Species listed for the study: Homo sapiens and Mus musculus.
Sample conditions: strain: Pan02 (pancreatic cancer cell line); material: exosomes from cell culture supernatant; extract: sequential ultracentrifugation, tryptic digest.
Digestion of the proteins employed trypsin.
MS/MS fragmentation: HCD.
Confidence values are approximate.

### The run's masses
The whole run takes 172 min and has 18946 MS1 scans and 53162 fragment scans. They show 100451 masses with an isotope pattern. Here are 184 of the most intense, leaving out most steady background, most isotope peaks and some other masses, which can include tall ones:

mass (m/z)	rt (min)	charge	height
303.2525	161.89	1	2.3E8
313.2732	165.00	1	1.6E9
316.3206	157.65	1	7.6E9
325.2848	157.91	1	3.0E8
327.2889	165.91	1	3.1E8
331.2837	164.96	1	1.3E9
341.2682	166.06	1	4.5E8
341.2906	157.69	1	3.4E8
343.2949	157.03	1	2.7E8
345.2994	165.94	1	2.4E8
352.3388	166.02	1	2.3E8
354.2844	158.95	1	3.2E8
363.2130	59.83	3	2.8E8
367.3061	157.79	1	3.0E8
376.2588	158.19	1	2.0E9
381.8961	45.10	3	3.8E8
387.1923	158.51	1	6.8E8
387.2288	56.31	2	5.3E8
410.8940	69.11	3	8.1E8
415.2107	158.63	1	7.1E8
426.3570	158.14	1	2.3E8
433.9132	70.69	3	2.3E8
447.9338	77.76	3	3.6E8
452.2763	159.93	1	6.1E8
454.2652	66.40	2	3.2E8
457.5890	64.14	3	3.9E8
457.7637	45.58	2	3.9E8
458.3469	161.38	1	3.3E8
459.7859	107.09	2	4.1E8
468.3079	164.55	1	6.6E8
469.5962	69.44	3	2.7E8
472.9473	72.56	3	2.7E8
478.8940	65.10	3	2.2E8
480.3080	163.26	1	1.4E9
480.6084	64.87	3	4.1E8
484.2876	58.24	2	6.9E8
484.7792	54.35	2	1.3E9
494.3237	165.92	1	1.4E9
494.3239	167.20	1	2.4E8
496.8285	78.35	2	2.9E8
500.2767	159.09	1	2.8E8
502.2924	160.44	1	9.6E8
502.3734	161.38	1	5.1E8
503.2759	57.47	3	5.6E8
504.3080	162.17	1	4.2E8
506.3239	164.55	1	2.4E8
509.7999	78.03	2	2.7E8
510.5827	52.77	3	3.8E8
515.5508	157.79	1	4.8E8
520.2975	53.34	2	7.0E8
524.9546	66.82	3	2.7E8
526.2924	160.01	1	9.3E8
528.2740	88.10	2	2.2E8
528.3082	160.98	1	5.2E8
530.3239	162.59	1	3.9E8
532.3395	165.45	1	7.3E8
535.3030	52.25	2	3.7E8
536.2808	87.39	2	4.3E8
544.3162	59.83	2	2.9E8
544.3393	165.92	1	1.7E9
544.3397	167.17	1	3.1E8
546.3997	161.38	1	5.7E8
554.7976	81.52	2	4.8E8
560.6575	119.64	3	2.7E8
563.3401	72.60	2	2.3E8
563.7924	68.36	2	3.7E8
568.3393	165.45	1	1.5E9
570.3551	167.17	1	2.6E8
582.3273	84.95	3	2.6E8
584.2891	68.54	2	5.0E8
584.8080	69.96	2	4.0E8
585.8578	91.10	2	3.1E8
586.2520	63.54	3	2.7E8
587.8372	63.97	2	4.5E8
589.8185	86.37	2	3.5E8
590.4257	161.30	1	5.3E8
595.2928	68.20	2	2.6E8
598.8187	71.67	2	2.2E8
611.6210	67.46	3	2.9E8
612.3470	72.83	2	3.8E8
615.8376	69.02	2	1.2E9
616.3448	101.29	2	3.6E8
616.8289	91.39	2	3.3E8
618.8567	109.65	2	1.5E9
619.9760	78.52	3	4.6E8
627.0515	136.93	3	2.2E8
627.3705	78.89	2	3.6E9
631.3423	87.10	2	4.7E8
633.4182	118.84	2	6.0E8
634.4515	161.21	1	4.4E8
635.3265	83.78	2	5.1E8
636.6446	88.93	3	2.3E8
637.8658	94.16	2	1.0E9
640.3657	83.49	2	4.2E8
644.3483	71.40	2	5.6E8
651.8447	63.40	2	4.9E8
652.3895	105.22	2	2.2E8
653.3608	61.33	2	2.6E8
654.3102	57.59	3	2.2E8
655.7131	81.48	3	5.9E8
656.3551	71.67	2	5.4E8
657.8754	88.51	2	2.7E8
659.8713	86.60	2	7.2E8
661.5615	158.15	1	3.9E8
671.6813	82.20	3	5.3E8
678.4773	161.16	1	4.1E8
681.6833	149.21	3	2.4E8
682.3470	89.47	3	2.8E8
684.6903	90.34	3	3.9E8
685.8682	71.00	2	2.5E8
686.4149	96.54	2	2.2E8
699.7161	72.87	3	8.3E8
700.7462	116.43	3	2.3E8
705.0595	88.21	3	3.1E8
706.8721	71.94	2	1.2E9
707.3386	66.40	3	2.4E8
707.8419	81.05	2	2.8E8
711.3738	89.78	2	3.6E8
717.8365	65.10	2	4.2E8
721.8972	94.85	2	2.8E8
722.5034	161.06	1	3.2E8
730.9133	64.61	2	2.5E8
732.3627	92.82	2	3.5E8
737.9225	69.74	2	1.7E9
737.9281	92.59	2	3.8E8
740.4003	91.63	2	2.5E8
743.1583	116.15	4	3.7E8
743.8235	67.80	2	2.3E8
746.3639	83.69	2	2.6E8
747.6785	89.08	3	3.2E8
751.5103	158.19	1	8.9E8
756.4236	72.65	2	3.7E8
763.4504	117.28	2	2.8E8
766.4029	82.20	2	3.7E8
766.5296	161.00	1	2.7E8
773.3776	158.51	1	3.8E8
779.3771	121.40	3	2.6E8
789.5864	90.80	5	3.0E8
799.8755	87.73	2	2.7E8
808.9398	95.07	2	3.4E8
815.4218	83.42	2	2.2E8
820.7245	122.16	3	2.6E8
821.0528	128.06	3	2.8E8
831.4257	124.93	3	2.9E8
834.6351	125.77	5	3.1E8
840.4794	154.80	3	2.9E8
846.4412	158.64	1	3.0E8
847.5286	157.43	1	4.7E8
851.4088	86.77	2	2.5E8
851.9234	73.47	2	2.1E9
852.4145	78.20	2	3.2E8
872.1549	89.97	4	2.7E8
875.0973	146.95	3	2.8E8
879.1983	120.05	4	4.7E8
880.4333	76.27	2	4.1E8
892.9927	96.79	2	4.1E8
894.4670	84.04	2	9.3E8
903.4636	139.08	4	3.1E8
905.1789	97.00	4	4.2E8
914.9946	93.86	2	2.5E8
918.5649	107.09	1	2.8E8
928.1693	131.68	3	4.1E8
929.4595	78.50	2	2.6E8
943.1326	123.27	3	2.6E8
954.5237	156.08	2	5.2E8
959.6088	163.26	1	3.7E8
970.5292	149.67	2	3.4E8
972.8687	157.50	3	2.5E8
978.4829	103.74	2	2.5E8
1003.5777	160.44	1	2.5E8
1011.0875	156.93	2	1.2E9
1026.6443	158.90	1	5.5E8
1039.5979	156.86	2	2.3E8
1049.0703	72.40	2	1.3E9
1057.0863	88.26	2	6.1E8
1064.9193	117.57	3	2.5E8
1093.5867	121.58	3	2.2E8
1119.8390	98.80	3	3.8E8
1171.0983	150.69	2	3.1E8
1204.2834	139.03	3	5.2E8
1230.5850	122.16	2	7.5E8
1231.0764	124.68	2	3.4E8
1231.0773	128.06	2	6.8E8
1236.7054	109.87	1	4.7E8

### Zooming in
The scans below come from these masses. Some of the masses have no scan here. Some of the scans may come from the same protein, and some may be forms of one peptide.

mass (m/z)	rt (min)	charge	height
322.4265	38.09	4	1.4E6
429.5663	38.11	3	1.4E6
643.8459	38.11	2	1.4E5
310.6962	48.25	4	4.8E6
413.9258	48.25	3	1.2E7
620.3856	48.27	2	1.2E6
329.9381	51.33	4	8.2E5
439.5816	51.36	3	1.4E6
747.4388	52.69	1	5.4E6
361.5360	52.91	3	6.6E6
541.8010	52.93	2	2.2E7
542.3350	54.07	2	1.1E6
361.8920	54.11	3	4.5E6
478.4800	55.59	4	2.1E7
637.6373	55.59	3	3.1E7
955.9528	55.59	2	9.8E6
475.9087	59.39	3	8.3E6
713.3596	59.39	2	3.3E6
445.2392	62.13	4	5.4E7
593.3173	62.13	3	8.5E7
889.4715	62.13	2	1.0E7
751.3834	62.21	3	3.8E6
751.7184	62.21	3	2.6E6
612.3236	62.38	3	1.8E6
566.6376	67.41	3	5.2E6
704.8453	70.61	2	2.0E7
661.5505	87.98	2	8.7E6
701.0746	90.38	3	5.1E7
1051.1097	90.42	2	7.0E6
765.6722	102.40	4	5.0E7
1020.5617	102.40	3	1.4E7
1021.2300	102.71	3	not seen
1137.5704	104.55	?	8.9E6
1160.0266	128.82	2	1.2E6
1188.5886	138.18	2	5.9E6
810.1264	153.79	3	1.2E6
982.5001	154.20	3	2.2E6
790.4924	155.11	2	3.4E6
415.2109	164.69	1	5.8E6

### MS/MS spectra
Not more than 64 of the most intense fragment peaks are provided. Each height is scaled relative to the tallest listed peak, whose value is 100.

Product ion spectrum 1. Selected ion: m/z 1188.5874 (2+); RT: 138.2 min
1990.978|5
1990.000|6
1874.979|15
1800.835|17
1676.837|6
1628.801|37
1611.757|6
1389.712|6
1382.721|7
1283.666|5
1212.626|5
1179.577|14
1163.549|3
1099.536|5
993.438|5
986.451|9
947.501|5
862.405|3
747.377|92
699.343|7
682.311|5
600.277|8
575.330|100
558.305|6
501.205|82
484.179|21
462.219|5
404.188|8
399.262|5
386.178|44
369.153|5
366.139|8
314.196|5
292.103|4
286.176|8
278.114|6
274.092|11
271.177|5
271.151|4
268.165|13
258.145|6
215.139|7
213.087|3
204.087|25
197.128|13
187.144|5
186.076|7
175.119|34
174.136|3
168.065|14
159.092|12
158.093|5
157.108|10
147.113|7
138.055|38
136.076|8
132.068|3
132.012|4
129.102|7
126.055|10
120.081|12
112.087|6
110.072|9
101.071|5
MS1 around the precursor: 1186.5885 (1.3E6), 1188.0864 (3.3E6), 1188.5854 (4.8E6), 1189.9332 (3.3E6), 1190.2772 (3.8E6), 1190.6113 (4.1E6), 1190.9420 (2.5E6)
Fragment matches: y1 +R at 175.119; y4 +WTL at 575.330; y6 +GD at 747.377; y7 +D at 862.405; y8 +M at 993.438; y10 +AV at 1163.549; y12 +LL at 1389.712; y15 +ASE at 1676.837; y17 +VV at 1874.979; y18 +D at 1990.000; b2 +RN at 271.151; b3 +D at 386.178; b4 +D at 501.205; b5 +V at 600.277; b6 +V at 699.343; b9 +ASE at 986.451; b10 +L at 1099.536; b11 +L at 1212.626; b12 +A at 1283.666; b13 +V at 1382.721; b15 +MD at 1628.801; b17 +GD at 1800.835; y1-H2O at 157.108; y1-NH3 at 158.093; y2-NH3 at 271.177; y4-NH3 at 558.305; b3-NH3 at 369.153; b4-NH3 at 484.179; b6-NH3 at 682.311; b15-NH3 at 1611.757; precursor-NH3++ at 1179.577; internal TL-CO at 187.144; internal TL-H2O at 197.128; internal TL at 215.139; internal VAS at 258.145; imm. R-NH3 at 112.087; imm. W at 159.092
Candidate peptides:
1. RNDDVVASELLAVMDGDWTLR via the M+1 peak (almost certain)
Protein: Prostaglandin F2 receptor negative regulator (Ptgfrn, Q9WV91)

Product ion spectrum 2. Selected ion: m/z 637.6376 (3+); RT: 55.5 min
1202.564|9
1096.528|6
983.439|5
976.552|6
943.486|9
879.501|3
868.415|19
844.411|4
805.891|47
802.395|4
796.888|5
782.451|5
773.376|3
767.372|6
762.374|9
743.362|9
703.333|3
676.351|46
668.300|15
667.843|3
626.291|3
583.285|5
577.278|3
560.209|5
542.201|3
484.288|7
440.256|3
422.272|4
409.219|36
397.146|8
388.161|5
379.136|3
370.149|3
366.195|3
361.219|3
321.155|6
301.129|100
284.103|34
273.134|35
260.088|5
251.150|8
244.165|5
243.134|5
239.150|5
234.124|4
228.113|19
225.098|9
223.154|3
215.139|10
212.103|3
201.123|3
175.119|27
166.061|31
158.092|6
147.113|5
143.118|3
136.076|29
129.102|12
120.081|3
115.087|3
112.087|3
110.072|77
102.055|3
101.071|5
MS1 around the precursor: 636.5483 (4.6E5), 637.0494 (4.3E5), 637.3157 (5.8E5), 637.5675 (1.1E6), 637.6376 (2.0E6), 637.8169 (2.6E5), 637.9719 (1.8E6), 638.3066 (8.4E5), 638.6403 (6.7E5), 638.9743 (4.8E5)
Fragment matches: y1 +R at 175.119; y3 +AY at 409.219; y6 +GSD at 668.300; y7 +V at 767.372; y8 +T at 868.415; y9 +D at 983.439; y10 +L at 1096.528; y12++ +VR at 676.351; y14++ +GD at 762.374; y15++ +S at 805.891; y16+++ +H at 583.285; b2 +YH at 301.129; b3 +S at 388.161; b5 +GD at 560.209; y1-NH3 at 158.092; y2-NH3 at 321.155; y12-NH3++ at 667.843; y15-H2O++ at 796.888; b3-H2O at 370.149; b5-H2O at 542.201; a2 at 273.134; internal TV at 201.123; internal HS at 225.098; internal SGD at 260.088; internal HSGD at 397.146; internal DVRL at 484.288; imm. H at 110.072; imm. R-NH3 at 112.087; imm. Y at 136.076
Candidate peptides:
1. YHSGDVRLDTVGSDAYR (almost certain)
Protein: Prostaglandin F2 receptor negative regulator (Ptgfrn, Q9WV91)

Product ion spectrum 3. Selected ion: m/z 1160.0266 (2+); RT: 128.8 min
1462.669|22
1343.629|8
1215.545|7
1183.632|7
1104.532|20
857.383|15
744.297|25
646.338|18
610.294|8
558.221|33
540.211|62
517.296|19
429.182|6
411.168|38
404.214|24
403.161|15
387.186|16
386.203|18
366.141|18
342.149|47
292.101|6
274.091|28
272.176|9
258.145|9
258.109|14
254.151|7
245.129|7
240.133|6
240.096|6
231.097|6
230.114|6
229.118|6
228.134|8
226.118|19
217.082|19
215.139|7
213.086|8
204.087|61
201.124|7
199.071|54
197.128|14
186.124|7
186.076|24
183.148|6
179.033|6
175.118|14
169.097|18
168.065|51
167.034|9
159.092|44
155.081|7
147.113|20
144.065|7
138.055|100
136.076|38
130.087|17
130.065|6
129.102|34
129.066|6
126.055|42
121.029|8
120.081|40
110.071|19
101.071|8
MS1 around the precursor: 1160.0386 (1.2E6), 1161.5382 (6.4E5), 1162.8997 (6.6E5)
Fragment matches: y1 +K at 147.113; y3 +QE at 404.214; y4 +I at 517.296; y5 +E at 646.338; y9 at 1104.532; y12 +TEQ at 1462.669; b3 +C[Pyro-carbamidomethyl]VV at 342.149; b4 +S at 429.182; b5 +E at 558.221; b6 +W at 744.297; b7 +I at 857.383; b10 +TEQ at 1215.545; y1-H2O at 129.102; y1-NH3 at 130.087; y2-H2O at 258.145; y3-H2O at 386.203; y3-NH3 at 387.186; y11-H2O at 1343.629; b4-H2O at 411.168; b5-H2O at 540.211; internal SEW at 403.161; imm. Q at 101.071; imm. W at 159.092
Candidate peptides:
1. C[Pyro-carbamidomethyl]VVSEWITEQGSWQEIQEK (more likely than not)
Protein: Prostaglandin F2 receptor negative regulator (Ptgfrn, Q9WV91), if the peptide is right

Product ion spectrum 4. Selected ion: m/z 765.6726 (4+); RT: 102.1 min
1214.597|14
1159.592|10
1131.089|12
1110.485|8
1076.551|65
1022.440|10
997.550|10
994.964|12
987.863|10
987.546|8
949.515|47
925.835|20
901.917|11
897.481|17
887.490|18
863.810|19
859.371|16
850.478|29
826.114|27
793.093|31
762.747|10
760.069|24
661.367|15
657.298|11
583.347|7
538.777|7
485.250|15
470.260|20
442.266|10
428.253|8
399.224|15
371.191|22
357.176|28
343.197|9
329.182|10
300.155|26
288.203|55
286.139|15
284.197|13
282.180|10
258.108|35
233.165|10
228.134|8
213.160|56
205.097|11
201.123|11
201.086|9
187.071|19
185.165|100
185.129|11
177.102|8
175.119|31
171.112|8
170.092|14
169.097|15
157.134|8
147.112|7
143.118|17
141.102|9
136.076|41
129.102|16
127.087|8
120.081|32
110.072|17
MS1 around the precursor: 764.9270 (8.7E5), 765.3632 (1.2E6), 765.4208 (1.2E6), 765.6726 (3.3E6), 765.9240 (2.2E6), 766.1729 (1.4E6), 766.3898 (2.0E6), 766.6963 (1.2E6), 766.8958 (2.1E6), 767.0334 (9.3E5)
Fragment matches: y1 +R at 175.119; y2 +L at 288.203; y5 +PFE at 661.367; y16++ at 897.481; y21+++ at 760.069; y22+++ +V at 793.093; y23+++ +V at 826.114; y24+++ +L at 863.810; y25+++ +A at 887.490; y26+++ +D at 925.835; y27+++ +A at 949.515; b2 +VL at 213.160; b3 +A at 284.197; b4 +D at 399.224; b5 +A at 470.260; b6 +L at 583.347; y21-NH3++ at 1131.089; a2 at 185.165; a5 at 442.266; internal GL-CO at 143.118; internal LA-CO at 157.134; internal GL at 171.112; internal LA at 185.129; internal AD at 187.071; internal LS at 201.123; internal ADA at 258.108; internal LAD at 300.155; internal LADA at 371.191; imm. F at 120.081
Candidate peptides:
1. VLADALVVGPSSRPPPGLSLREGEPFELR via the M+1 peak (highly likely)
Protein: Prostaglandin F2 receptor negative regulator (Ptgfrn, Q9WV91)

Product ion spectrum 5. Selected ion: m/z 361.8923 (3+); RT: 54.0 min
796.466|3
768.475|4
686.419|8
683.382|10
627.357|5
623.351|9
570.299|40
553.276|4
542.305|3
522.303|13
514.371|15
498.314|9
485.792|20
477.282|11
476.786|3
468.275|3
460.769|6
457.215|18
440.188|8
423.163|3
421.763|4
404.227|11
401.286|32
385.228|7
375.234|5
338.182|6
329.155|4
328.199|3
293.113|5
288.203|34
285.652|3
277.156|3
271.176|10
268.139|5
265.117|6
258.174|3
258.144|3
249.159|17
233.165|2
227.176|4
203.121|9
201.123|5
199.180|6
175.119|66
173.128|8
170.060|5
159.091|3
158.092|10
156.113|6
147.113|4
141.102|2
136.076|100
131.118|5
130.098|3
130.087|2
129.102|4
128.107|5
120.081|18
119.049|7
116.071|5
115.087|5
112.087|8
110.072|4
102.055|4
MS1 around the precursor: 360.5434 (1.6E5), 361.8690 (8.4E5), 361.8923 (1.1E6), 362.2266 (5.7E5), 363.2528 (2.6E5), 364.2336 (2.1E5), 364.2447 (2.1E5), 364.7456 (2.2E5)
Fragment matches: y1 +R at 175.119; y2 +L at 288.203; y3 +L at 401.286; y4 +I at 514.371; y6 +GD at 686.419; y7++ +R at 421.763; y8++ +Q at 485.792; b5 at 570.299; b5++ at 285.652; b6 +I at 683.382; b7 +L at 796.466; y1-NH3 at 158.092; y2-NH3 at 271.176; y8-H2O++ at 476.786; y8-NH3++ at 477.282; b5-NH3 at 553.276; a5 at 542.305; a7 at 768.475; internal IL-CO at 199.180; internal IL at 227.176; internal RGD at 329.155; internal QRGD at 457.215; imm. R-NH3 at 112.087
Candidate peptides:
1. LQRGDILLR (almost certain)
Protein: Prostaglandin F2 receptor negative regulator (Ptgfrn, Q9WV91)

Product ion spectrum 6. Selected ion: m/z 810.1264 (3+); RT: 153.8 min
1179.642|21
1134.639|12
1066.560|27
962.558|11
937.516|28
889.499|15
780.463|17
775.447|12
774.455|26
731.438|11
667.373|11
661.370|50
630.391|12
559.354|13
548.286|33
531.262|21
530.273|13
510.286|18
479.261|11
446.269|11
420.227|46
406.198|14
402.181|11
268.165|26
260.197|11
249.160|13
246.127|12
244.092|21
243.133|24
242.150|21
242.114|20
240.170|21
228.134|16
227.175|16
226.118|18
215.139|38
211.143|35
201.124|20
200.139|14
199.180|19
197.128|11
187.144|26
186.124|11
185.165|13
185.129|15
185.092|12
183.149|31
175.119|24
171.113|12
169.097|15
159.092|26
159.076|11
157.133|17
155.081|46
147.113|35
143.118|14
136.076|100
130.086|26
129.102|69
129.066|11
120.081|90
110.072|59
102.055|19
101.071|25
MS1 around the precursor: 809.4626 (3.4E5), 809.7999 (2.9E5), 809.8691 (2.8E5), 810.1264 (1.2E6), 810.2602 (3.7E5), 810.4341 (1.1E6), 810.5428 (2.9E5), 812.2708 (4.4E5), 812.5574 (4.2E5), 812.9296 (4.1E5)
Fragment matches: y1 +K at 147.113; y2 +L at 260.197; y3 +C[Carbamidomethyl] at 420.227; y4 +Q at 548.286; y5 +L at 661.370; y6 +L at 774.455; y7 +Y at 937.516; y8 +E at 1066.560; y9 +L at 1179.642; b2 +LA at 185.129; b3 +G at 242.150; b8 at 667.373; b9 +L at 780.463; y1-H2O at 129.102; y1-NH3 at 130.086; y4-H2O at 530.273; y4-NH3 at 531.262; b6-H2O at 479.261; b11-H2O at 962.558; a2 at 157.133; internal AGP at 226.118; internal SPG at 242.114; internal PGI at 268.165; internal LQC[Carbamidomethyl] at 402.181; internal LEY at 406.198; imm. Q at 101.071; imm. E at 102.055; imm. Y at 136.076
Candidate peptides:
1. LAGPASIGLLSPGILEYLLQC[Carbamidomethyl]LK via the M+2 peak (almost certain)
Protein: RING finger and SPRY domain-containing protein 1 (Rspry1, Q8BVR6)

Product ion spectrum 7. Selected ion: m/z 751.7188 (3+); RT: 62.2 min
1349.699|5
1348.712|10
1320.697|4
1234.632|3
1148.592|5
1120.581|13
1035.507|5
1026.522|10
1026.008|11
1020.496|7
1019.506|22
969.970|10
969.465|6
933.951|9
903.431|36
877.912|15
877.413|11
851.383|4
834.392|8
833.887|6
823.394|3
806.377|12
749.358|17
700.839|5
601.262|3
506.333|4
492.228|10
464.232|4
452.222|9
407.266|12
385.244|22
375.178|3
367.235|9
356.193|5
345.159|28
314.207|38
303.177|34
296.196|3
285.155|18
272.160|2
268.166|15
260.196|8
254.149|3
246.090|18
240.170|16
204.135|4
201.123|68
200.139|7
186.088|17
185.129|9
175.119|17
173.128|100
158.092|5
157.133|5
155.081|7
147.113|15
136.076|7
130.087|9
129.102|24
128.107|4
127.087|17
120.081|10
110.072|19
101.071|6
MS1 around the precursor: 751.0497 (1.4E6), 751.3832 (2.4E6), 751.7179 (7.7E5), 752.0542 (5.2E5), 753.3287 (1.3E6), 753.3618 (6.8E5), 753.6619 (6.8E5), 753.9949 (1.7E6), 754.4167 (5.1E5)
Fragment matches: y1 +R at 175.119; y2 +Q at 303.177; y6 at 749.358; y6++ at 375.178; y7 +G at 806.377; y8 +P at 903.431; y8++ at 452.222; y12++ at 700.839; y14++ +HE at 833.887; y15++ +S at 877.413; y16++ +L at 933.951; y17++ +A at 969.465; y18++ +L at 1026.008; b2 +SI at 201.123; b3 +L at 314.207; b4 +A at 385.244; b12 at 1348.712; y1-NH3 at 158.092; b3-H2O at 296.196; b4-H2O at 367.235; a2 at 173.128; internal PG-CO at 127.087; internal PG at 155.081; internal LA-CO at 157.133; internal LA at 185.129; internal ALS-H2O at 254.149; internal ALS at 272.160; internal PGPGYE at 601.262; imm. Q at 101.071; imm. H at 110.072; imm. F at 120.081; imm. Y at 136.076; y14++ isotope at 834.392; y15++ isotope at 877.912; y17++ isotope at 969.970
Candidate peptides:
1. SILALSHEGRFHPGPGYEQR via the M+2 peak (almost certain)
Protein: Prostaglandin F2 receptor negative regulator (Ptgfrn, Q9WV91)

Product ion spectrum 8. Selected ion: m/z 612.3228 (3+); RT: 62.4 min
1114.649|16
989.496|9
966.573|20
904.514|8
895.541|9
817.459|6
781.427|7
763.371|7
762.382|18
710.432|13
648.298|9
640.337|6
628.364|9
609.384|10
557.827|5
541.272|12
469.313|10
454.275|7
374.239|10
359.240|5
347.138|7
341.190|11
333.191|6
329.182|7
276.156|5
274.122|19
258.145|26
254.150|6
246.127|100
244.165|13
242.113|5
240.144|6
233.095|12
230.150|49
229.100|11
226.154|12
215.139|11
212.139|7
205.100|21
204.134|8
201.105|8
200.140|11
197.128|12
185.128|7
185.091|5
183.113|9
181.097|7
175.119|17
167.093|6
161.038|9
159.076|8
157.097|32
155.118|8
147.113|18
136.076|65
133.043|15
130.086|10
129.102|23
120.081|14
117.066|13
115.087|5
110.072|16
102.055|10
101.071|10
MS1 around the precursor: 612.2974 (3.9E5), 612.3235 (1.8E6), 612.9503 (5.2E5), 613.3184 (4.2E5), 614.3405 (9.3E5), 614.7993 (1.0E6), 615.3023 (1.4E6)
Fragment matches: y1 +R at 175.119; y3 +AL at 359.240; y5 +HL at 609.384; y6 +T at 710.432; y7 +H[Carbamidomethyl] at 904.514; y9 +PL at 1114.649; y9++ at 557.827; y14++ at 781.427; b2 +C[Carbamidomethyl]I at 274.122; a1 at 133.043; a2 at 246.127; imm. H at 110.072
Candidate peptides:
1. C[Carbamidomethyl]IASTTSPLH[Carbamidomethyl]THLALR (about even)
Protein: Prostaglandin F2 receptor negative regulator (Ptgfrn, Q9WV91), if the peptide is right

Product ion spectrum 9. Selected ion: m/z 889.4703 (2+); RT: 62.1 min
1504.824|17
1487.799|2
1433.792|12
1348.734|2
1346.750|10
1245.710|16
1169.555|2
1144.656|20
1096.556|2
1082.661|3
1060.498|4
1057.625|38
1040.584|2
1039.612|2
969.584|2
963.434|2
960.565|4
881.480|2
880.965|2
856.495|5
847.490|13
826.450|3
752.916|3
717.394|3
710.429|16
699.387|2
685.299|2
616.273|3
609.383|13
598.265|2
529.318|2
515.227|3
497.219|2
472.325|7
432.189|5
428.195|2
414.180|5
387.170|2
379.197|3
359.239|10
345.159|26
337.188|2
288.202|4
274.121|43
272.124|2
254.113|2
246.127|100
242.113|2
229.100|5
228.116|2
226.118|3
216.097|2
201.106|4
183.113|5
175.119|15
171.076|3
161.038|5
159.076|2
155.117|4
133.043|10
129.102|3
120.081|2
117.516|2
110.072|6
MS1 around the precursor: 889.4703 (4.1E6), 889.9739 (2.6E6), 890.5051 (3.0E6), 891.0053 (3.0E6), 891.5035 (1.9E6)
Fragment matches: y1 +R at 175.119; y2 +L at 288.202; y3 +A at 359.239; y4 +L at 472.325; y5 +H at 609.383; y6 +T at 710.429; y7 +H at 847.490; y8 +L at 960.565; y9 +P at 1057.625; y9++ at 529.318; y10 +S at 1144.656; y11 +T at 1245.710; y12 +T at 1346.750; y13 +S at 1433.792; y13++ at 717.394; y14 +A at 1504.824; y14++ at 752.916; b2 +C[Carbamidomethyl]I at 274.121; b3 +A at 345.159; b4 +S at 432.189; b11 at 1169.555; y9-H2O at 1039.612; y9-NH3 at 1040.584; y14-NH3 at 1487.799; b4-H2O at 414.180; b5-H2O at 515.227; b6-H2O at 616.273; a1 at 133.043; a2 at 246.127; precursor-NH3++ at 880.965; internal AS at 159.076; imm. H at 110.072
Candidate peptides:
1. C[Carbamidomethyl]IASTTSPLHTHLALR (almost certain)
Protein: Prostaglandin F2 receptor negative regulator (Ptgfrn, Q9WV91)

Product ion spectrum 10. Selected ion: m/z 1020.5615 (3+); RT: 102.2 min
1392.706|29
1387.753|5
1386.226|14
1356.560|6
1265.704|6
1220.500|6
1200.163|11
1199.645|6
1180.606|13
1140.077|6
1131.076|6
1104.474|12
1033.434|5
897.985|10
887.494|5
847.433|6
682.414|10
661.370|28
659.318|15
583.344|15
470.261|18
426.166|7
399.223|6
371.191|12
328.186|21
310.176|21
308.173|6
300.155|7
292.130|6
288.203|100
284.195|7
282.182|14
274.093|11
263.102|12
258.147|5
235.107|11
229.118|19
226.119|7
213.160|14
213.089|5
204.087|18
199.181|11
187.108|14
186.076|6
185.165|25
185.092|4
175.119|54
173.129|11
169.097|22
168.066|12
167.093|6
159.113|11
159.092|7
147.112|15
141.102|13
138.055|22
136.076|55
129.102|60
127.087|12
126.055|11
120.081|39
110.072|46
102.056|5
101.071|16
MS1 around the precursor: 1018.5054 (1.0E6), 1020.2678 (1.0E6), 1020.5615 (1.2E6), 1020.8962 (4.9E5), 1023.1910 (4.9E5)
Fragment matches: y1 +R at 175.119; y2 +L at 288.203; y5 +PFE at 661.370; y7 +GE at 847.433; b2 +VL at 213.160; b3 +A at 284.195; b4 +D at 399.223; b5 +A at 470.261; b6 +L at 583.344; b7 +V at 682.414; b13 at 1265.704; b24++ at 1199.645; b27++ +PFE at 1386.226; y21-NH3++ at 1131.076; y22-NH3++ at 1180.606; a2 at 185.165; internal GLS at 258.147; internal LAD at 300.155; internal LADA at 371.191; imm. E at 102.056; imm. F at 120.081
Candidate peptides:
1. VLADALVVGPSSRPPPGLSLREGEPFELR via the M+1 peak (highly likely)
Protein: Prostaglandin F2 receptor negative regulator (Ptgfrn, Q9WV91)

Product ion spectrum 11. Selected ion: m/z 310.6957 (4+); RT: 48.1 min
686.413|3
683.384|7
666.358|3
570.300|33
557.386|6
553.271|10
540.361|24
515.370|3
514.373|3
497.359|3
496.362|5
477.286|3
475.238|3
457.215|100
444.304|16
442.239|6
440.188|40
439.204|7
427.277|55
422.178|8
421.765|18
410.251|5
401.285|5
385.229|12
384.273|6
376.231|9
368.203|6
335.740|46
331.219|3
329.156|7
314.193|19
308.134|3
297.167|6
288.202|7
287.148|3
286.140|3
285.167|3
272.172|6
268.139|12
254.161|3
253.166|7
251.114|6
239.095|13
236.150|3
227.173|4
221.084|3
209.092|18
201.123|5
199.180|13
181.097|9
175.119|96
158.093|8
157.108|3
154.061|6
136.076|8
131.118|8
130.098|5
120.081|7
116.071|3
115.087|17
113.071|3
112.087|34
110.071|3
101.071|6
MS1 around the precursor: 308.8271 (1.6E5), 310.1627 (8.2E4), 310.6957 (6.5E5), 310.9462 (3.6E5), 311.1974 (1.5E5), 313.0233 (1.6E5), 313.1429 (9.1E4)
Compared with scan 5, this peptide measures about 156.10 Da heavier. Recurring here: scan 5's b5, b6 and y1. Moved by the same mass: scan 5's y2 to 444.304 (y3 here), y3 to 557.386 (y4 here).
Fragment matches: y1 +R at 175.119; y2 +R at 331.219; y3 +L at 444.304; y4 +L at 557.386; y5++ +I at 335.740; y7++ +GD at 421.765; y9+++ +QR at 376.231; b5 at 570.300; b6 +I at 683.384; y1-H2O at 157.108; y1-NH3 at 158.093; y2-NH3 at 314.193; y3-NH3 at 427.277; y4-NH3 at 540.361; b5-NH3 at 553.271; b6-NH3 at 666.358; internal IL-CO at 199.180; internal IL at 227.173; internal QR at 285.167; internal GDI at 286.140; internal RGD at 329.156; internal RGDI at 442.239; internal QRGD at 457.215; internal ILLR at 496.362; imm. Q at 101.071; imm. R-NH3 at 112.087
Candidate peptides:
1. LQRGDILLRR (almost certain)
Protein: Prostaglandin F2 receptor negative regulator (Ptgfrn, Q9WV91)

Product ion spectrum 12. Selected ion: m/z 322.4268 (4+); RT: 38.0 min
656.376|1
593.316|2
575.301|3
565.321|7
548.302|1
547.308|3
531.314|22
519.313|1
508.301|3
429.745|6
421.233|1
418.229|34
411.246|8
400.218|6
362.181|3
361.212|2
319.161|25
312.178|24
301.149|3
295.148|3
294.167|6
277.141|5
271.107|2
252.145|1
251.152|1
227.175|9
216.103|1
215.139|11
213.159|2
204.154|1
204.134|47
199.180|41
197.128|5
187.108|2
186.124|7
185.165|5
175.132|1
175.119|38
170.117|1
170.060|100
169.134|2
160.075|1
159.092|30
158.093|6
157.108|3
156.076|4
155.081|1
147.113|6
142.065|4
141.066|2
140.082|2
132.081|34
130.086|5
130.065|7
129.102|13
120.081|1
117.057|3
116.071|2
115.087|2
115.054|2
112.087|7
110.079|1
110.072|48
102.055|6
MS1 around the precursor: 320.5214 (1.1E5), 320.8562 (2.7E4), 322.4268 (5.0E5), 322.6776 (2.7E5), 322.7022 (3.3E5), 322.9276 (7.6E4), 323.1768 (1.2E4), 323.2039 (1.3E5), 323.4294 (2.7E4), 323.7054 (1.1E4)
Fragment matches: y1 +R at 175.119; y2 +H at 312.178; y3 +V at 411.246; y4 +P at 508.301; y5 +G at 565.321; y6++ +R at 361.212; y7++ +H at 429.745; y1-H2O at 157.108; y1-NH3 at 158.093; y2-H2O at 294.167; y2-NH3 at 295.148; y7-NH3++ at 421.233; imm. E at 102.055; imm. H at 110.072; imm. R-NH3 at 112.087; imm. W at 159.092
Candidate peptides:
1. WELHRGPVHR (almost certain)
Protein: Prostaglandin F2 receptor negative regulator (Ptgfrn, Q9WV91)

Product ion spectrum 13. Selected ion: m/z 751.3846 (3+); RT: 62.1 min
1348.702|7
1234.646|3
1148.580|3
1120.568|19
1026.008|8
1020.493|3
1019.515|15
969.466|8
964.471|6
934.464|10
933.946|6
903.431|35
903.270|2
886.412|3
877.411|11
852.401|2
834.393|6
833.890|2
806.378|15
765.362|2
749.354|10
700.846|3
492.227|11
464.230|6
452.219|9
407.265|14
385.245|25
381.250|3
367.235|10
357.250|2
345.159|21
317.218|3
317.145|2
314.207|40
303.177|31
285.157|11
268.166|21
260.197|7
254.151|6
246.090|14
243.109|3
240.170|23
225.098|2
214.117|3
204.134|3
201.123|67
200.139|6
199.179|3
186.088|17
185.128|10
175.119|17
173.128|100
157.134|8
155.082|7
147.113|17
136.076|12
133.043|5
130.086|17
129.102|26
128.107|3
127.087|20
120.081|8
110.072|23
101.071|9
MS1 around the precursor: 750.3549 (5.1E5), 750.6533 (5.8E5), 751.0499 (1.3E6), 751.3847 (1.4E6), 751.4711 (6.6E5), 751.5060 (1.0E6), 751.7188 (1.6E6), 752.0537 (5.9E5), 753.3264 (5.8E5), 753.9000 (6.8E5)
Fragment matches: y1 +R at 175.119; y2 +Q at 303.177; y6 at 749.354; y7 +G at 806.378; y8 +P at 903.431; y8++ at 452.219; y12++ at 700.846; y13++ +E at 765.362; y14++ +H at 833.890; y15++ +S at 877.411; y16++ +L at 933.946; y17++ +A at 969.466; y18++ +L at 1026.008; b2 +SI at 201.123; b3 +L at 314.207; b4 +A at 385.245; b12 at 1348.702; y8-NH3 at 886.412; b4-H2O at 367.235; a2 at 173.128; a4 at 357.250; internal PG-CO at 127.087; internal PG at 155.082; internal LA-CO at 157.134; internal LA at 185.128; internal SH at 225.098; imm. Q at 101.071; imm. H at 110.072; imm. F at 120.081; imm. Y at 136.076; y14++ isotope at 834.393
Candidate peptides:
1. SILALSHEGRFHPGPGYEQR via the M+1 peak (almost certain)
Protein: Prostaglandin F2 receptor negative regulator (Ptgfrn, Q9WV91)

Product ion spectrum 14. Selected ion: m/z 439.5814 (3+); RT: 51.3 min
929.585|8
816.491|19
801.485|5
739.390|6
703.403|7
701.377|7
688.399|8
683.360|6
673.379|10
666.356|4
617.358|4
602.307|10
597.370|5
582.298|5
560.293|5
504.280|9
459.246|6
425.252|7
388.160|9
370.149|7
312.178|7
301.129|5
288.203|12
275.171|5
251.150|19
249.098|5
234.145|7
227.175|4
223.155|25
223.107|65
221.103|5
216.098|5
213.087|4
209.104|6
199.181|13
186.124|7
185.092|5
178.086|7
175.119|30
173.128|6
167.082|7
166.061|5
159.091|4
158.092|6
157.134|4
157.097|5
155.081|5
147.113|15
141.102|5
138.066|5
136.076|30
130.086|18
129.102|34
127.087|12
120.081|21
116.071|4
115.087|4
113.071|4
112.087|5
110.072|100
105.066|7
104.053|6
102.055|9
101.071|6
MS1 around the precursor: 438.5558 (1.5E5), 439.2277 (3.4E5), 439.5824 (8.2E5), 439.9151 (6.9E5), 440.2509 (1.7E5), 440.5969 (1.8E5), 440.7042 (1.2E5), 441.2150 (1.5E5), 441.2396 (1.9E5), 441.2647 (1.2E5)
Fragment matches: y1 +K at 147.113; y2 +S at 234.145; y6 at 703.403; y7 +L at 816.491; y8 +L at 929.585; b3 +SYH at 388.160; y1-H2O at 129.102; y1-NH3 at 130.086; b3-H2O at 370.149; a2 at 223.107; internal LL-CO at 199.181; internal HL-CO at 223.155; internal LL at 227.175; internal HL at 251.150; internal YH at 301.129; imm. H at 110.072; imm. R-NH3 at 112.087; imm. Y at 136.076
Candidate peptides:
1. SYHLLVRDVSK (almost certain)
Protein: Prostaglandin F2 receptor negative regulator (Ptgfrn, Q9WV91)

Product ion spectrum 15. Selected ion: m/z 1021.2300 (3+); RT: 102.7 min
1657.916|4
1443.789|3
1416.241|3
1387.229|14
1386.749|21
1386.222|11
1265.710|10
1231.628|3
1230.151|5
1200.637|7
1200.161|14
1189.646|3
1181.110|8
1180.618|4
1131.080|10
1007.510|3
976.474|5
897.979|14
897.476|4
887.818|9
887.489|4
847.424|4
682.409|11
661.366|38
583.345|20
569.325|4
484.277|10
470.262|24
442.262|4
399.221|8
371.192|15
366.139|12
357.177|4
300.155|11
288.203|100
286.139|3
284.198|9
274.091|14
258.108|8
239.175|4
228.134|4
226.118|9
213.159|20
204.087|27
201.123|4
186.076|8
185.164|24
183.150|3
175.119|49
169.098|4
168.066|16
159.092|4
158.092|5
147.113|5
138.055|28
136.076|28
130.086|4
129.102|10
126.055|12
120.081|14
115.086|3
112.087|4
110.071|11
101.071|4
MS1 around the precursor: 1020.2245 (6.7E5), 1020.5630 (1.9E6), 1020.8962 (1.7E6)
Fragment matches: y1 +R at 175.119; y2 +L at 288.203; y5 +PFE at 661.366; y7 +GE at 847.424; y8 +E at 976.474; y16++ at 897.476; b2 +VL at 213.159; b3 +A at 284.198; b4 +D at 399.221; b5 +A at 470.262; b6 +L at 583.345; b7 +V at 682.409; b13 at 1265.710; b27++ at 1386.222; y1-NH3 at 158.092; y21-NH3++ at 1131.080; y22-NH3++ at 1180.618; y23-NH3++ at 1230.151; a2 at 185.164; a5 at 442.262; internal LS at 201.123; internal ADA at 258.108; internal LAD at 300.155; internal LADA at 371.192; imm. R-NH3 at 112.087; imm. F at 120.081; y16++ isotope at 897.979; y22-NH3++ isotope at 1181.110
Candidate peptides:
1. VLADALVVGPSSRPPPGLSLREGEPFELR via the M+3 peak (highly likely)
Protein: Prostaglandin F2 receptor negative regulator (Ptgfrn, Q9WV91)

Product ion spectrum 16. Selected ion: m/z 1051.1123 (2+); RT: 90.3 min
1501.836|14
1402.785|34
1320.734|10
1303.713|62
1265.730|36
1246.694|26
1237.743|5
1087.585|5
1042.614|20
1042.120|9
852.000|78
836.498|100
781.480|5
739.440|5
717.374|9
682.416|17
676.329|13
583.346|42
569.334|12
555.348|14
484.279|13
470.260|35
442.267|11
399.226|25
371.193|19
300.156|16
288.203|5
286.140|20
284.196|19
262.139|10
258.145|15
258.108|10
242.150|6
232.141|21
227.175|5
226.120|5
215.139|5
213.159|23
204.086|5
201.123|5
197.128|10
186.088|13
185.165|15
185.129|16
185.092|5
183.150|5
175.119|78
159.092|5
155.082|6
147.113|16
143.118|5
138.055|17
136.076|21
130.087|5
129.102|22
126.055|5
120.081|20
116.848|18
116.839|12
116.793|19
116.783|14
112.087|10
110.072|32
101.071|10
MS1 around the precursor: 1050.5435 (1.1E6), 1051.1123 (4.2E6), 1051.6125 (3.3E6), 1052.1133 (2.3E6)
Fragment matches: y1 +R at 175.119; y2 +L at 288.203; y7 at 739.440; y8 +P at 836.498; y13 at 1320.734; y17++ at 852.000; b2 +VL at 213.159; b3 +A at 284.196; b4 +D at 399.226; b5 +A at 470.260; b6 +L at 583.346; b7 +V at 682.416; b8 +V at 781.480; b13 at 1265.730; y12-NH3 at 1246.694; y13-NH3 at 1303.713; y14-NH3 at 1402.785; y15-NH3 at 1501.836; a2 at 185.165; a5 at 442.267; a6 at 555.348; internal GP at 155.082; internal PS at 185.092; internal LA at 185.129; internal LS at 201.123; internal ADA at 258.108; internal GLS at 258.145; internal LAD at 300.156; internal LADA at 371.193; imm. R-NH3 at 112.087
Candidate peptides:
1. VLADALVVGPSSRPPPGLSLR (almost certain)
Protein: Prostaglandin F2 receptor negative regulator (Ptgfrn, Q9WV91)

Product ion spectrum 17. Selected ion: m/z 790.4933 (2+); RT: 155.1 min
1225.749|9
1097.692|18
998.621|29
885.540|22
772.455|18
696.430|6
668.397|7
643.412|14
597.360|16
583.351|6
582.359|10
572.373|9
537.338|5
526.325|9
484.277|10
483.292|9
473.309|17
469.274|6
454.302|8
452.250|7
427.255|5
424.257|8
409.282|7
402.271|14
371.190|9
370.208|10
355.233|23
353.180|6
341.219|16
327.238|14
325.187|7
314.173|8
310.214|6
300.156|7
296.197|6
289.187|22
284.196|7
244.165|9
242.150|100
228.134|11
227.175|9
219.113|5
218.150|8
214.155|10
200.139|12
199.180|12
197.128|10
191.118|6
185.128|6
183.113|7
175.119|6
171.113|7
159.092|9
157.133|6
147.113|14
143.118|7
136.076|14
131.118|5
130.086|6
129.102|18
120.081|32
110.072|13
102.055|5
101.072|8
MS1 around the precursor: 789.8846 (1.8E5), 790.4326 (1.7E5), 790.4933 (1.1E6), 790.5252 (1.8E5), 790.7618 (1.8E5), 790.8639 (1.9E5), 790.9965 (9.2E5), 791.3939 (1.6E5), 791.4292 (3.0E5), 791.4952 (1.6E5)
Fragment matches: y1 +K at 147.113; y2 +A at 218.150; y3 +A at 289.187; y4 +I at 402.271; y5 +A at 473.309; y6 +V at 572.373; y7 +A at 643.412; y8 +E at 772.455; y9 +L at 885.540; y10 +L at 998.621; y11 +V at 1097.692; y12 +Q at 1225.749; b3 +AGI at 242.150; b4 +I at 355.233; b5 +Q at 483.292; b6 +V at 582.359; y1-H2O at 129.102; y1-NH3 at 130.086; y2-H2O at 200.139; a2 at 101.072; a3 at 214.155; a4 at 327.238; internal GI-CO at 143.118; internal AI-CO at 157.133; internal GI at 171.113; internal AI at 185.128; internal II-CO at 199.180; internal II at 227.175; internal QV at 228.134; internal GII at 284.196; internal EAV at 300.156; internal LEA at 314.173; internal IQV at 341.219; internal EAVA at 371.190; internal LLEA at 427.255; internal IIQV at 454.302; imm. E at 102.055
Candidate peptides:
1. AGIIQVLLEAVAIAAK (almost certain)
Protein: Protein EFR3 homolog A (Efr3a, Q8BG67)

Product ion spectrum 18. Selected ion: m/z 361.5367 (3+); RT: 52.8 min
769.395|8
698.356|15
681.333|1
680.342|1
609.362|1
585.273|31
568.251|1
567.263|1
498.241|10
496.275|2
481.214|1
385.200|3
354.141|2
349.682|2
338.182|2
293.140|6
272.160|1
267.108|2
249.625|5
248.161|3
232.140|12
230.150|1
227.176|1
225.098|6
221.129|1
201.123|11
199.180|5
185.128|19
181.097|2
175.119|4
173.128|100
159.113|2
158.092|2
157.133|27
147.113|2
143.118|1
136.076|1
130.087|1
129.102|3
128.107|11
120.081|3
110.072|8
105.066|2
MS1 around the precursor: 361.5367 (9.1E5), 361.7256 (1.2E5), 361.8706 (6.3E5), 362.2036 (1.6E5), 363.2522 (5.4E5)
Fragment matches: y1 +R at 175.119; y2 +G at 232.140; y3++ +E at 181.097; y4 +H at 498.241; y4++ at 249.625; y5 +S at 585.273; y5++ at 293.140; y6 +L at 698.356; y6++ at 349.682; y7 +A at 769.395; y7++ at 385.200; b2 +SI at 201.123; y1-NH3 at 158.092; y4-NH3 at 481.214; y5-H2O at 567.263; y5-NH3 at 568.251; y6-H2O at 680.342; y6-NH3 at 681.333; a2 at 173.128; internal LA-CO at 157.133; internal LA at 185.128; internal IL-CO at 199.180; internal SH at 225.098; internal IL at 227.176; internal HE at 267.108; internal ALS at 272.160; internal LSH at 338.182; internal SHE at 354.141; imm. H at 110.072
Candidate peptides:
1. SILALSHEGR (almost certain)
Protein: Prostaglandin F2 receptor negative regulator (Ptgfrn, Q9WV91)

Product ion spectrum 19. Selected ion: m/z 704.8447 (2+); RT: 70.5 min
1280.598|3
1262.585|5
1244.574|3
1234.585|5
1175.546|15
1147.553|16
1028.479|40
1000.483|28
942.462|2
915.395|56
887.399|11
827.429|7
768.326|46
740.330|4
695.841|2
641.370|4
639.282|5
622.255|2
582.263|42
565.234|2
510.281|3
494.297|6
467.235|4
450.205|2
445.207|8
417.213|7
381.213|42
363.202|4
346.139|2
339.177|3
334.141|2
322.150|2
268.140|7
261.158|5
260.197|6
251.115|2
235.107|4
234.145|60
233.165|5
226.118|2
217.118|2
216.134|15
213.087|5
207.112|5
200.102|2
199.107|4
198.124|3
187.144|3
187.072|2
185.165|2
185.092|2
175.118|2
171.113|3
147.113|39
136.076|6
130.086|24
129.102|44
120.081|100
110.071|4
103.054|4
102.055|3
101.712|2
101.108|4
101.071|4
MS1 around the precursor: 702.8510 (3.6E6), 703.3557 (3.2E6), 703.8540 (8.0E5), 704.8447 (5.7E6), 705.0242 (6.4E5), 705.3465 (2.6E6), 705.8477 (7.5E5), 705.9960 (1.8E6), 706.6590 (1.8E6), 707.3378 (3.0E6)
Fragment matches: y1 +K at 147.113; y2 +S at 234.145; y3 +F at 381.213; y4 +I at 494.297; y5 +F at 641.370; y7 +GE at 827.429; y8 +D at 942.462; b2 +[Gln->pyro-Glu]-QR at 268.140; b3 +A at 339.177; b4 +Q at 467.235; b5 +D at 582.263; b6 +G at 639.282; b7 +E at 768.326; b8 +F at 915.395; b9 +I at 1028.479; b10 +F at 1175.546; b11 +S at 1262.585; y1-H2O at 129.102; y1-NH3 at 130.086; y2-H2O at 216.134; y2-NH3 at 217.118; y3-H2O at 363.202; b2-NH3 at 251.115; b3-NH3 at 322.150; b4-NH3 at 450.205; b5-NH3 at 565.234; b6-NH3 at 622.255; b11-H2O at 1244.574; a7 at 740.330; a8 at 887.399; a9 at 1000.483; a10 at 1147.553; a11 at 1234.585; precursor-H2O++ at 695.841; internal GE at 187.072; internal AQ at 200.102; internal FS-CO at 207.112; internal FI-CO at 233.165; internal FS at 235.107; internal FI at 261.158; internal GEF at 334.141; imm. Q at 101.071; imm. K at 101.108; imm. E at 102.055; imm. F at 120.081
Candidate peptides:
1. [Gln->pyro-Glu]-QRAQDGEFIFSK (almost certain)
Protein: Prostaglandin F2 receptor negative regulator (Ptgfrn, Q9WV91)

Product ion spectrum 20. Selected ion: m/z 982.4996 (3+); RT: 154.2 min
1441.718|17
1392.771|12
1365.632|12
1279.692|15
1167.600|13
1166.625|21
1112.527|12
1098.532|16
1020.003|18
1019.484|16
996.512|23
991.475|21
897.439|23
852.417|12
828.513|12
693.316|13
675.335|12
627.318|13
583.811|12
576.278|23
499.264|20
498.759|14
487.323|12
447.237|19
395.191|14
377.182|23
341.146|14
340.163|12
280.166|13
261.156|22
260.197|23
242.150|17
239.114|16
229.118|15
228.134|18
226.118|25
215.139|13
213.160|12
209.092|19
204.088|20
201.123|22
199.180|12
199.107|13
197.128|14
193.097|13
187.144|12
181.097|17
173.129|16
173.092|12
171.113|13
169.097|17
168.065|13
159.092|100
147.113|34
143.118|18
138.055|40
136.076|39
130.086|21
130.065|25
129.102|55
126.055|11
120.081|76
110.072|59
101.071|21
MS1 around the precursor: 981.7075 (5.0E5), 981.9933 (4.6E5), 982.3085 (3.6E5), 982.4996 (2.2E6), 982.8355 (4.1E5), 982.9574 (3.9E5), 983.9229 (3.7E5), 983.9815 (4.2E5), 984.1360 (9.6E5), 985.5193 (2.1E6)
Fragment matches: y1 +K at 147.113; y2 +N at 261.156; y3 +W at 447.237; y4 +E at 576.278; y5 +V at 675.335; y8 +MNA at 991.475; y11 +TC[Carbamidomethyl]I at 1365.632; b4 at 499.264; b8 at 897.439; b9 +V at 996.512; b9++ at 498.759; b11 +IG at 1166.625; b11++ at 583.811; b12 +L at 1279.692; b13 +L at 1392.771; y1-H2O at 129.102; y1-NH3 at 130.086; imm. W at 159.092
Candidate peptides:
1. RNDLPETAVIGLLWTC[Carbamidomethyl]IMNAVEWNK via the M+2 peak (almost certain)
Protein: eIF5-mimic protein 1 (Bzw2, Q91VK1)

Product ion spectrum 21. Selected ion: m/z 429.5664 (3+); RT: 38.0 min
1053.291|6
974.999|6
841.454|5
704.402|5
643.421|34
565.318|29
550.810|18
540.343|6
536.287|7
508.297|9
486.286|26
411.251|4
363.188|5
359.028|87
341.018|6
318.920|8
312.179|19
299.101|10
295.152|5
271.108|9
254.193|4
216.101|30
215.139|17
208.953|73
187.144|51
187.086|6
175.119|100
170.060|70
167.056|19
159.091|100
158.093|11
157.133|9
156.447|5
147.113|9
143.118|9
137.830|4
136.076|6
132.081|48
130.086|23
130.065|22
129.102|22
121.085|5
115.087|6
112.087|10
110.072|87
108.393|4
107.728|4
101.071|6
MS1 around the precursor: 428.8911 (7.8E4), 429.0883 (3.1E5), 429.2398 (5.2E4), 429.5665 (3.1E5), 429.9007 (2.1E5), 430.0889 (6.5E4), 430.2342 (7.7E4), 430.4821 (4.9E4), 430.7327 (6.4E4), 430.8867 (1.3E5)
The same neutral mass as scan 12, in a different charge state and at about the same time. Shared peaks include scan 12's y1, y2, y3, y4 and y5.
Fragment matches: y1 +R at 175.119; y2 +H at 312.179; y3 +V at 411.251; y4 +P at 508.297; y5 +G at 565.318; y8++ +LHR at 486.286; y9++ +E at 550.810; y1-NH3 at 158.093; y2-NH3 at 295.152; y6-NH3 at 704.402; y7-NH3 at 841.454; imm. H at 110.072; imm. R-NH3 at 112.087; imm. W at 159.091
Candidate peptides:
1. WELHRGPVHR (almost certain)
Protein: Prostaglandin F2 receptor negative regulator (Ptgfrn, Q9WV91)

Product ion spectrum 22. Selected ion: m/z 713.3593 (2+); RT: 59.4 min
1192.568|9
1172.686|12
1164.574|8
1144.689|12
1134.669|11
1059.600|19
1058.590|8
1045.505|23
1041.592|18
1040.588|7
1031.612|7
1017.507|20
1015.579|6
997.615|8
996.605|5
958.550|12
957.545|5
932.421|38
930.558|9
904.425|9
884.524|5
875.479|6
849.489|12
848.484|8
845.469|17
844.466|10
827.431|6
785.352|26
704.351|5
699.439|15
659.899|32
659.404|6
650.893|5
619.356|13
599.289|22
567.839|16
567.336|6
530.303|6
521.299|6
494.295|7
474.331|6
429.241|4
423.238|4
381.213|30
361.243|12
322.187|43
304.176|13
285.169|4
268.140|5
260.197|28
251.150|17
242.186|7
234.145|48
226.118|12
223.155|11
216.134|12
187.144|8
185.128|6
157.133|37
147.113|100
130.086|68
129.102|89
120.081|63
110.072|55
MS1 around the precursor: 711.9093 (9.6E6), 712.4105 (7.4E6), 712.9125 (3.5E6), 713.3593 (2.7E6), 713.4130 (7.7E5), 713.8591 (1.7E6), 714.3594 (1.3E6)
Relative to scan 19, this peptide measures about 17.03 Da heavier. Shared peaks include that scan's y1, y2, y3, y4 and y7. Shifted by that mass: that scan's b2 to 285.169, b5 to 599.289, b7 to 785.352, b8 to 932.421, b9 to 1045.505.
Fragment matches: y1 +K at 147.113; y2 +S at 234.145; y3 +F at 381.213; y4 +I at 494.295; y7 +GEF at 827.431; b2 +QR at 285.169; b5 +AQD at 599.289; b7 +GE at 785.352; b8 +F at 932.421; b9 +I at 1045.505; b10 +F at 1192.568; y1-H2O at 129.102; y1-NH3 at 130.086; y2-H2O at 216.134; b2-NH3 at 268.140; a8 at 904.425; a9 at 1017.507; a10 at 1164.574; precursor-H2O++ at 704.351; imm. F at 120.081
Candidate peptides:
1. QRAQDGEFIFSK (almost certain)
Protein: Prostaglandin F2 receptor negative regulator (Ptgfrn, Q9WV91)

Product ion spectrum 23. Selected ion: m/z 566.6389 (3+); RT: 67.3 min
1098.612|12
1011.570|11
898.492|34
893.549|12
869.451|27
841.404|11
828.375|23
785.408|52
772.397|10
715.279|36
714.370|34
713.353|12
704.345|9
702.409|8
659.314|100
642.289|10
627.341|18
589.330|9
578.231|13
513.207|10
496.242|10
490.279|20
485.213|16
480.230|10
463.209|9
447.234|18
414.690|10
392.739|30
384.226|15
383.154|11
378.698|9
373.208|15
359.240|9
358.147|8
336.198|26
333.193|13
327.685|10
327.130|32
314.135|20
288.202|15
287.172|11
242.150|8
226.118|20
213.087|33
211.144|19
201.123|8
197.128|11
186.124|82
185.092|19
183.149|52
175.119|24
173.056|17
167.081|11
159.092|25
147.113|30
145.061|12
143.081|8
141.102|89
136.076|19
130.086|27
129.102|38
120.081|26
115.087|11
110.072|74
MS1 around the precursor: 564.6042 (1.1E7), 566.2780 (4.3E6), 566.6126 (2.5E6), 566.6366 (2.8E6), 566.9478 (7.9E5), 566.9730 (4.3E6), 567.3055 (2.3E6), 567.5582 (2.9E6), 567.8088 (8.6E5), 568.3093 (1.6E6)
Fragment matches: y1 +R at 175.119; y3 +LA at 359.240; y4 +M at 490.279; y5 +H at 627.341; y6 +S at 714.370; y7 +A at 785.408; y8 +L at 898.492; y9 +L at 1011.570; y10 +S at 1098.612; b1 +[Carbamidomethyl]-K at 186.124; b2 +T at 287.172; b3 +P at 384.226; internal TPD at 314.135; imm. H at 110.072
Candidate peptides:
1. [Carbamidomethyl]-KTPDTSLLASHMLAR (about even)
2. K[Carbamidomethyl]TPDTSLLASHMLAR (less likely)
Protein: Prostaglandin F2 receptor negative regulator (Ptgfrn, Q9WV91)

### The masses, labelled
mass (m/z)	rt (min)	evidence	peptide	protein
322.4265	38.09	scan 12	WELHRGPVHR	Ptgfrn
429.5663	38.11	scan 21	WELHRGPVHR	Ptgfrn
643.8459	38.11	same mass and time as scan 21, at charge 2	WELHRGPVHR	Ptgfrn
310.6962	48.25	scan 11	LQRGDILLRR	Ptgfrn
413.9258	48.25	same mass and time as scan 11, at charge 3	LQRGDILLRR	Ptgfrn
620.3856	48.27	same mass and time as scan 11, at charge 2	LQRGDILLRR	Ptgfrn
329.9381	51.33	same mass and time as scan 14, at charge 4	SYHLLVRDVSK	Ptgfrn
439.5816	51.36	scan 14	SYHLLVRDVSK	Ptgfrn
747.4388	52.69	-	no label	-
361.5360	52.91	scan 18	SILALSHEGR	Ptgfrn
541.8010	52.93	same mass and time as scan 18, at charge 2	SILALSHEGR	Ptgfrn
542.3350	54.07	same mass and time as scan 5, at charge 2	LQRGDILLR	Ptgfrn
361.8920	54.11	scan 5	LQRGDILLR	Ptgfrn
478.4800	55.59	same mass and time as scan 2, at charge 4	YHSGDVRLDTVGSDAYR	Ptgfrn
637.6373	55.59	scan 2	YHSGDVRLDTVGSDAYR	Ptgfrn
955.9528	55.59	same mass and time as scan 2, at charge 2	YHSGDVRLDTVGSDAYR	Ptgfrn
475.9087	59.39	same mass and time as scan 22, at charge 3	QRAQDGEFIFSK	Ptgfrn
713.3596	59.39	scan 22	QRAQDGEFIFSK	Ptgfrn
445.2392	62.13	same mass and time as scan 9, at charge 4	C[Carbamidomethyl]IASTTSPLHTHLALR	Ptgfrn
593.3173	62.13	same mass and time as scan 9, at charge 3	C[Carbamidomethyl]IASTTSPLHTHLALR	Ptgfrn
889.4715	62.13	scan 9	C[Carbamidomethyl]IASTTSPLHTHLALR	Ptgfrn
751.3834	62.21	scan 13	SILALSHEGRFHPGPGYEQR via the M+1 peak	Ptgfrn
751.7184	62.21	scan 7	SILALSHEGRFHPGPGYEQR via the M+2 peak	Ptgfrn
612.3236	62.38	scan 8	C[Carbamidomethyl]IASTTSPLH[Carbamidomethyl]THLALR (only a guess)	Ptgfrn, if the peptide is right
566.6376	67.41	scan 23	[Carbamidomethyl]-KTPDTSLLASHMLAR (site uncertain)	Ptgfrn
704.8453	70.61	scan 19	[Gln->pyro-Glu]-QRAQDGEFIFSK	Ptgfrn
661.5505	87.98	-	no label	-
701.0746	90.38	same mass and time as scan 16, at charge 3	VLADALVVGPSSRPPPGLSLR	Ptgfrn
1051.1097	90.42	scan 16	VLADALVVGPSSRPPPGLSLR	Ptgfrn
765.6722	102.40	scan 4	VLADALVVGPSSRPPPGLSLREGEPFELR via the M+1 peak	Ptgfrn
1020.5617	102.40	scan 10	VLADALVVGPSSRPPPGLSLREGEPFELR via the M+1 peak	Ptgfrn
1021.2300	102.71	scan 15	VLADALVVGPSSRPPPGLSLREGEPFELR via the M+3 peak	Ptgfrn
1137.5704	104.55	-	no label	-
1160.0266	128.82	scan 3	C[Pyro-carbamidomethyl]VVSEWITEQGSWQEIQEK (uncertain)	Ptgfrn, if the peptide is right
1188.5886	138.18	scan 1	RNDDVVASELLAVMDGDWTLR via the M+1 peak	Ptgfrn
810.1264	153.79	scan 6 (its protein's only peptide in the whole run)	LAGPASIGLLSPGILEYLLQC[Carbamidomethyl]LK via the M+2 peak	Rspry1 (rests on one peptide)
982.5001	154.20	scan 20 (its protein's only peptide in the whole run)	RNDLPETAVIGLLWTC[Carbamidomethyl]IMNAVEWNK via the M+2 peak	Bzw2 (rests on one peptide)
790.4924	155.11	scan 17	AGIIQVLLEAVAIAAK	Efr3a
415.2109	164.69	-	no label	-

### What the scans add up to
- Scans 1, 2, 4, 5, 7, 9, 10, 11, 12, 13, 14, 15, 16, 18, 19, 21, 22 and 23: 13 peptides of Prostaglandin F2 receptor negative regulator (Ptgfrn, Q9WV91). These scans cover residues 87-96, 140-231, 319-333, 355-365, 454-474 and 481-492 of its 879 residues. Scans 3 and 8 may belong here too.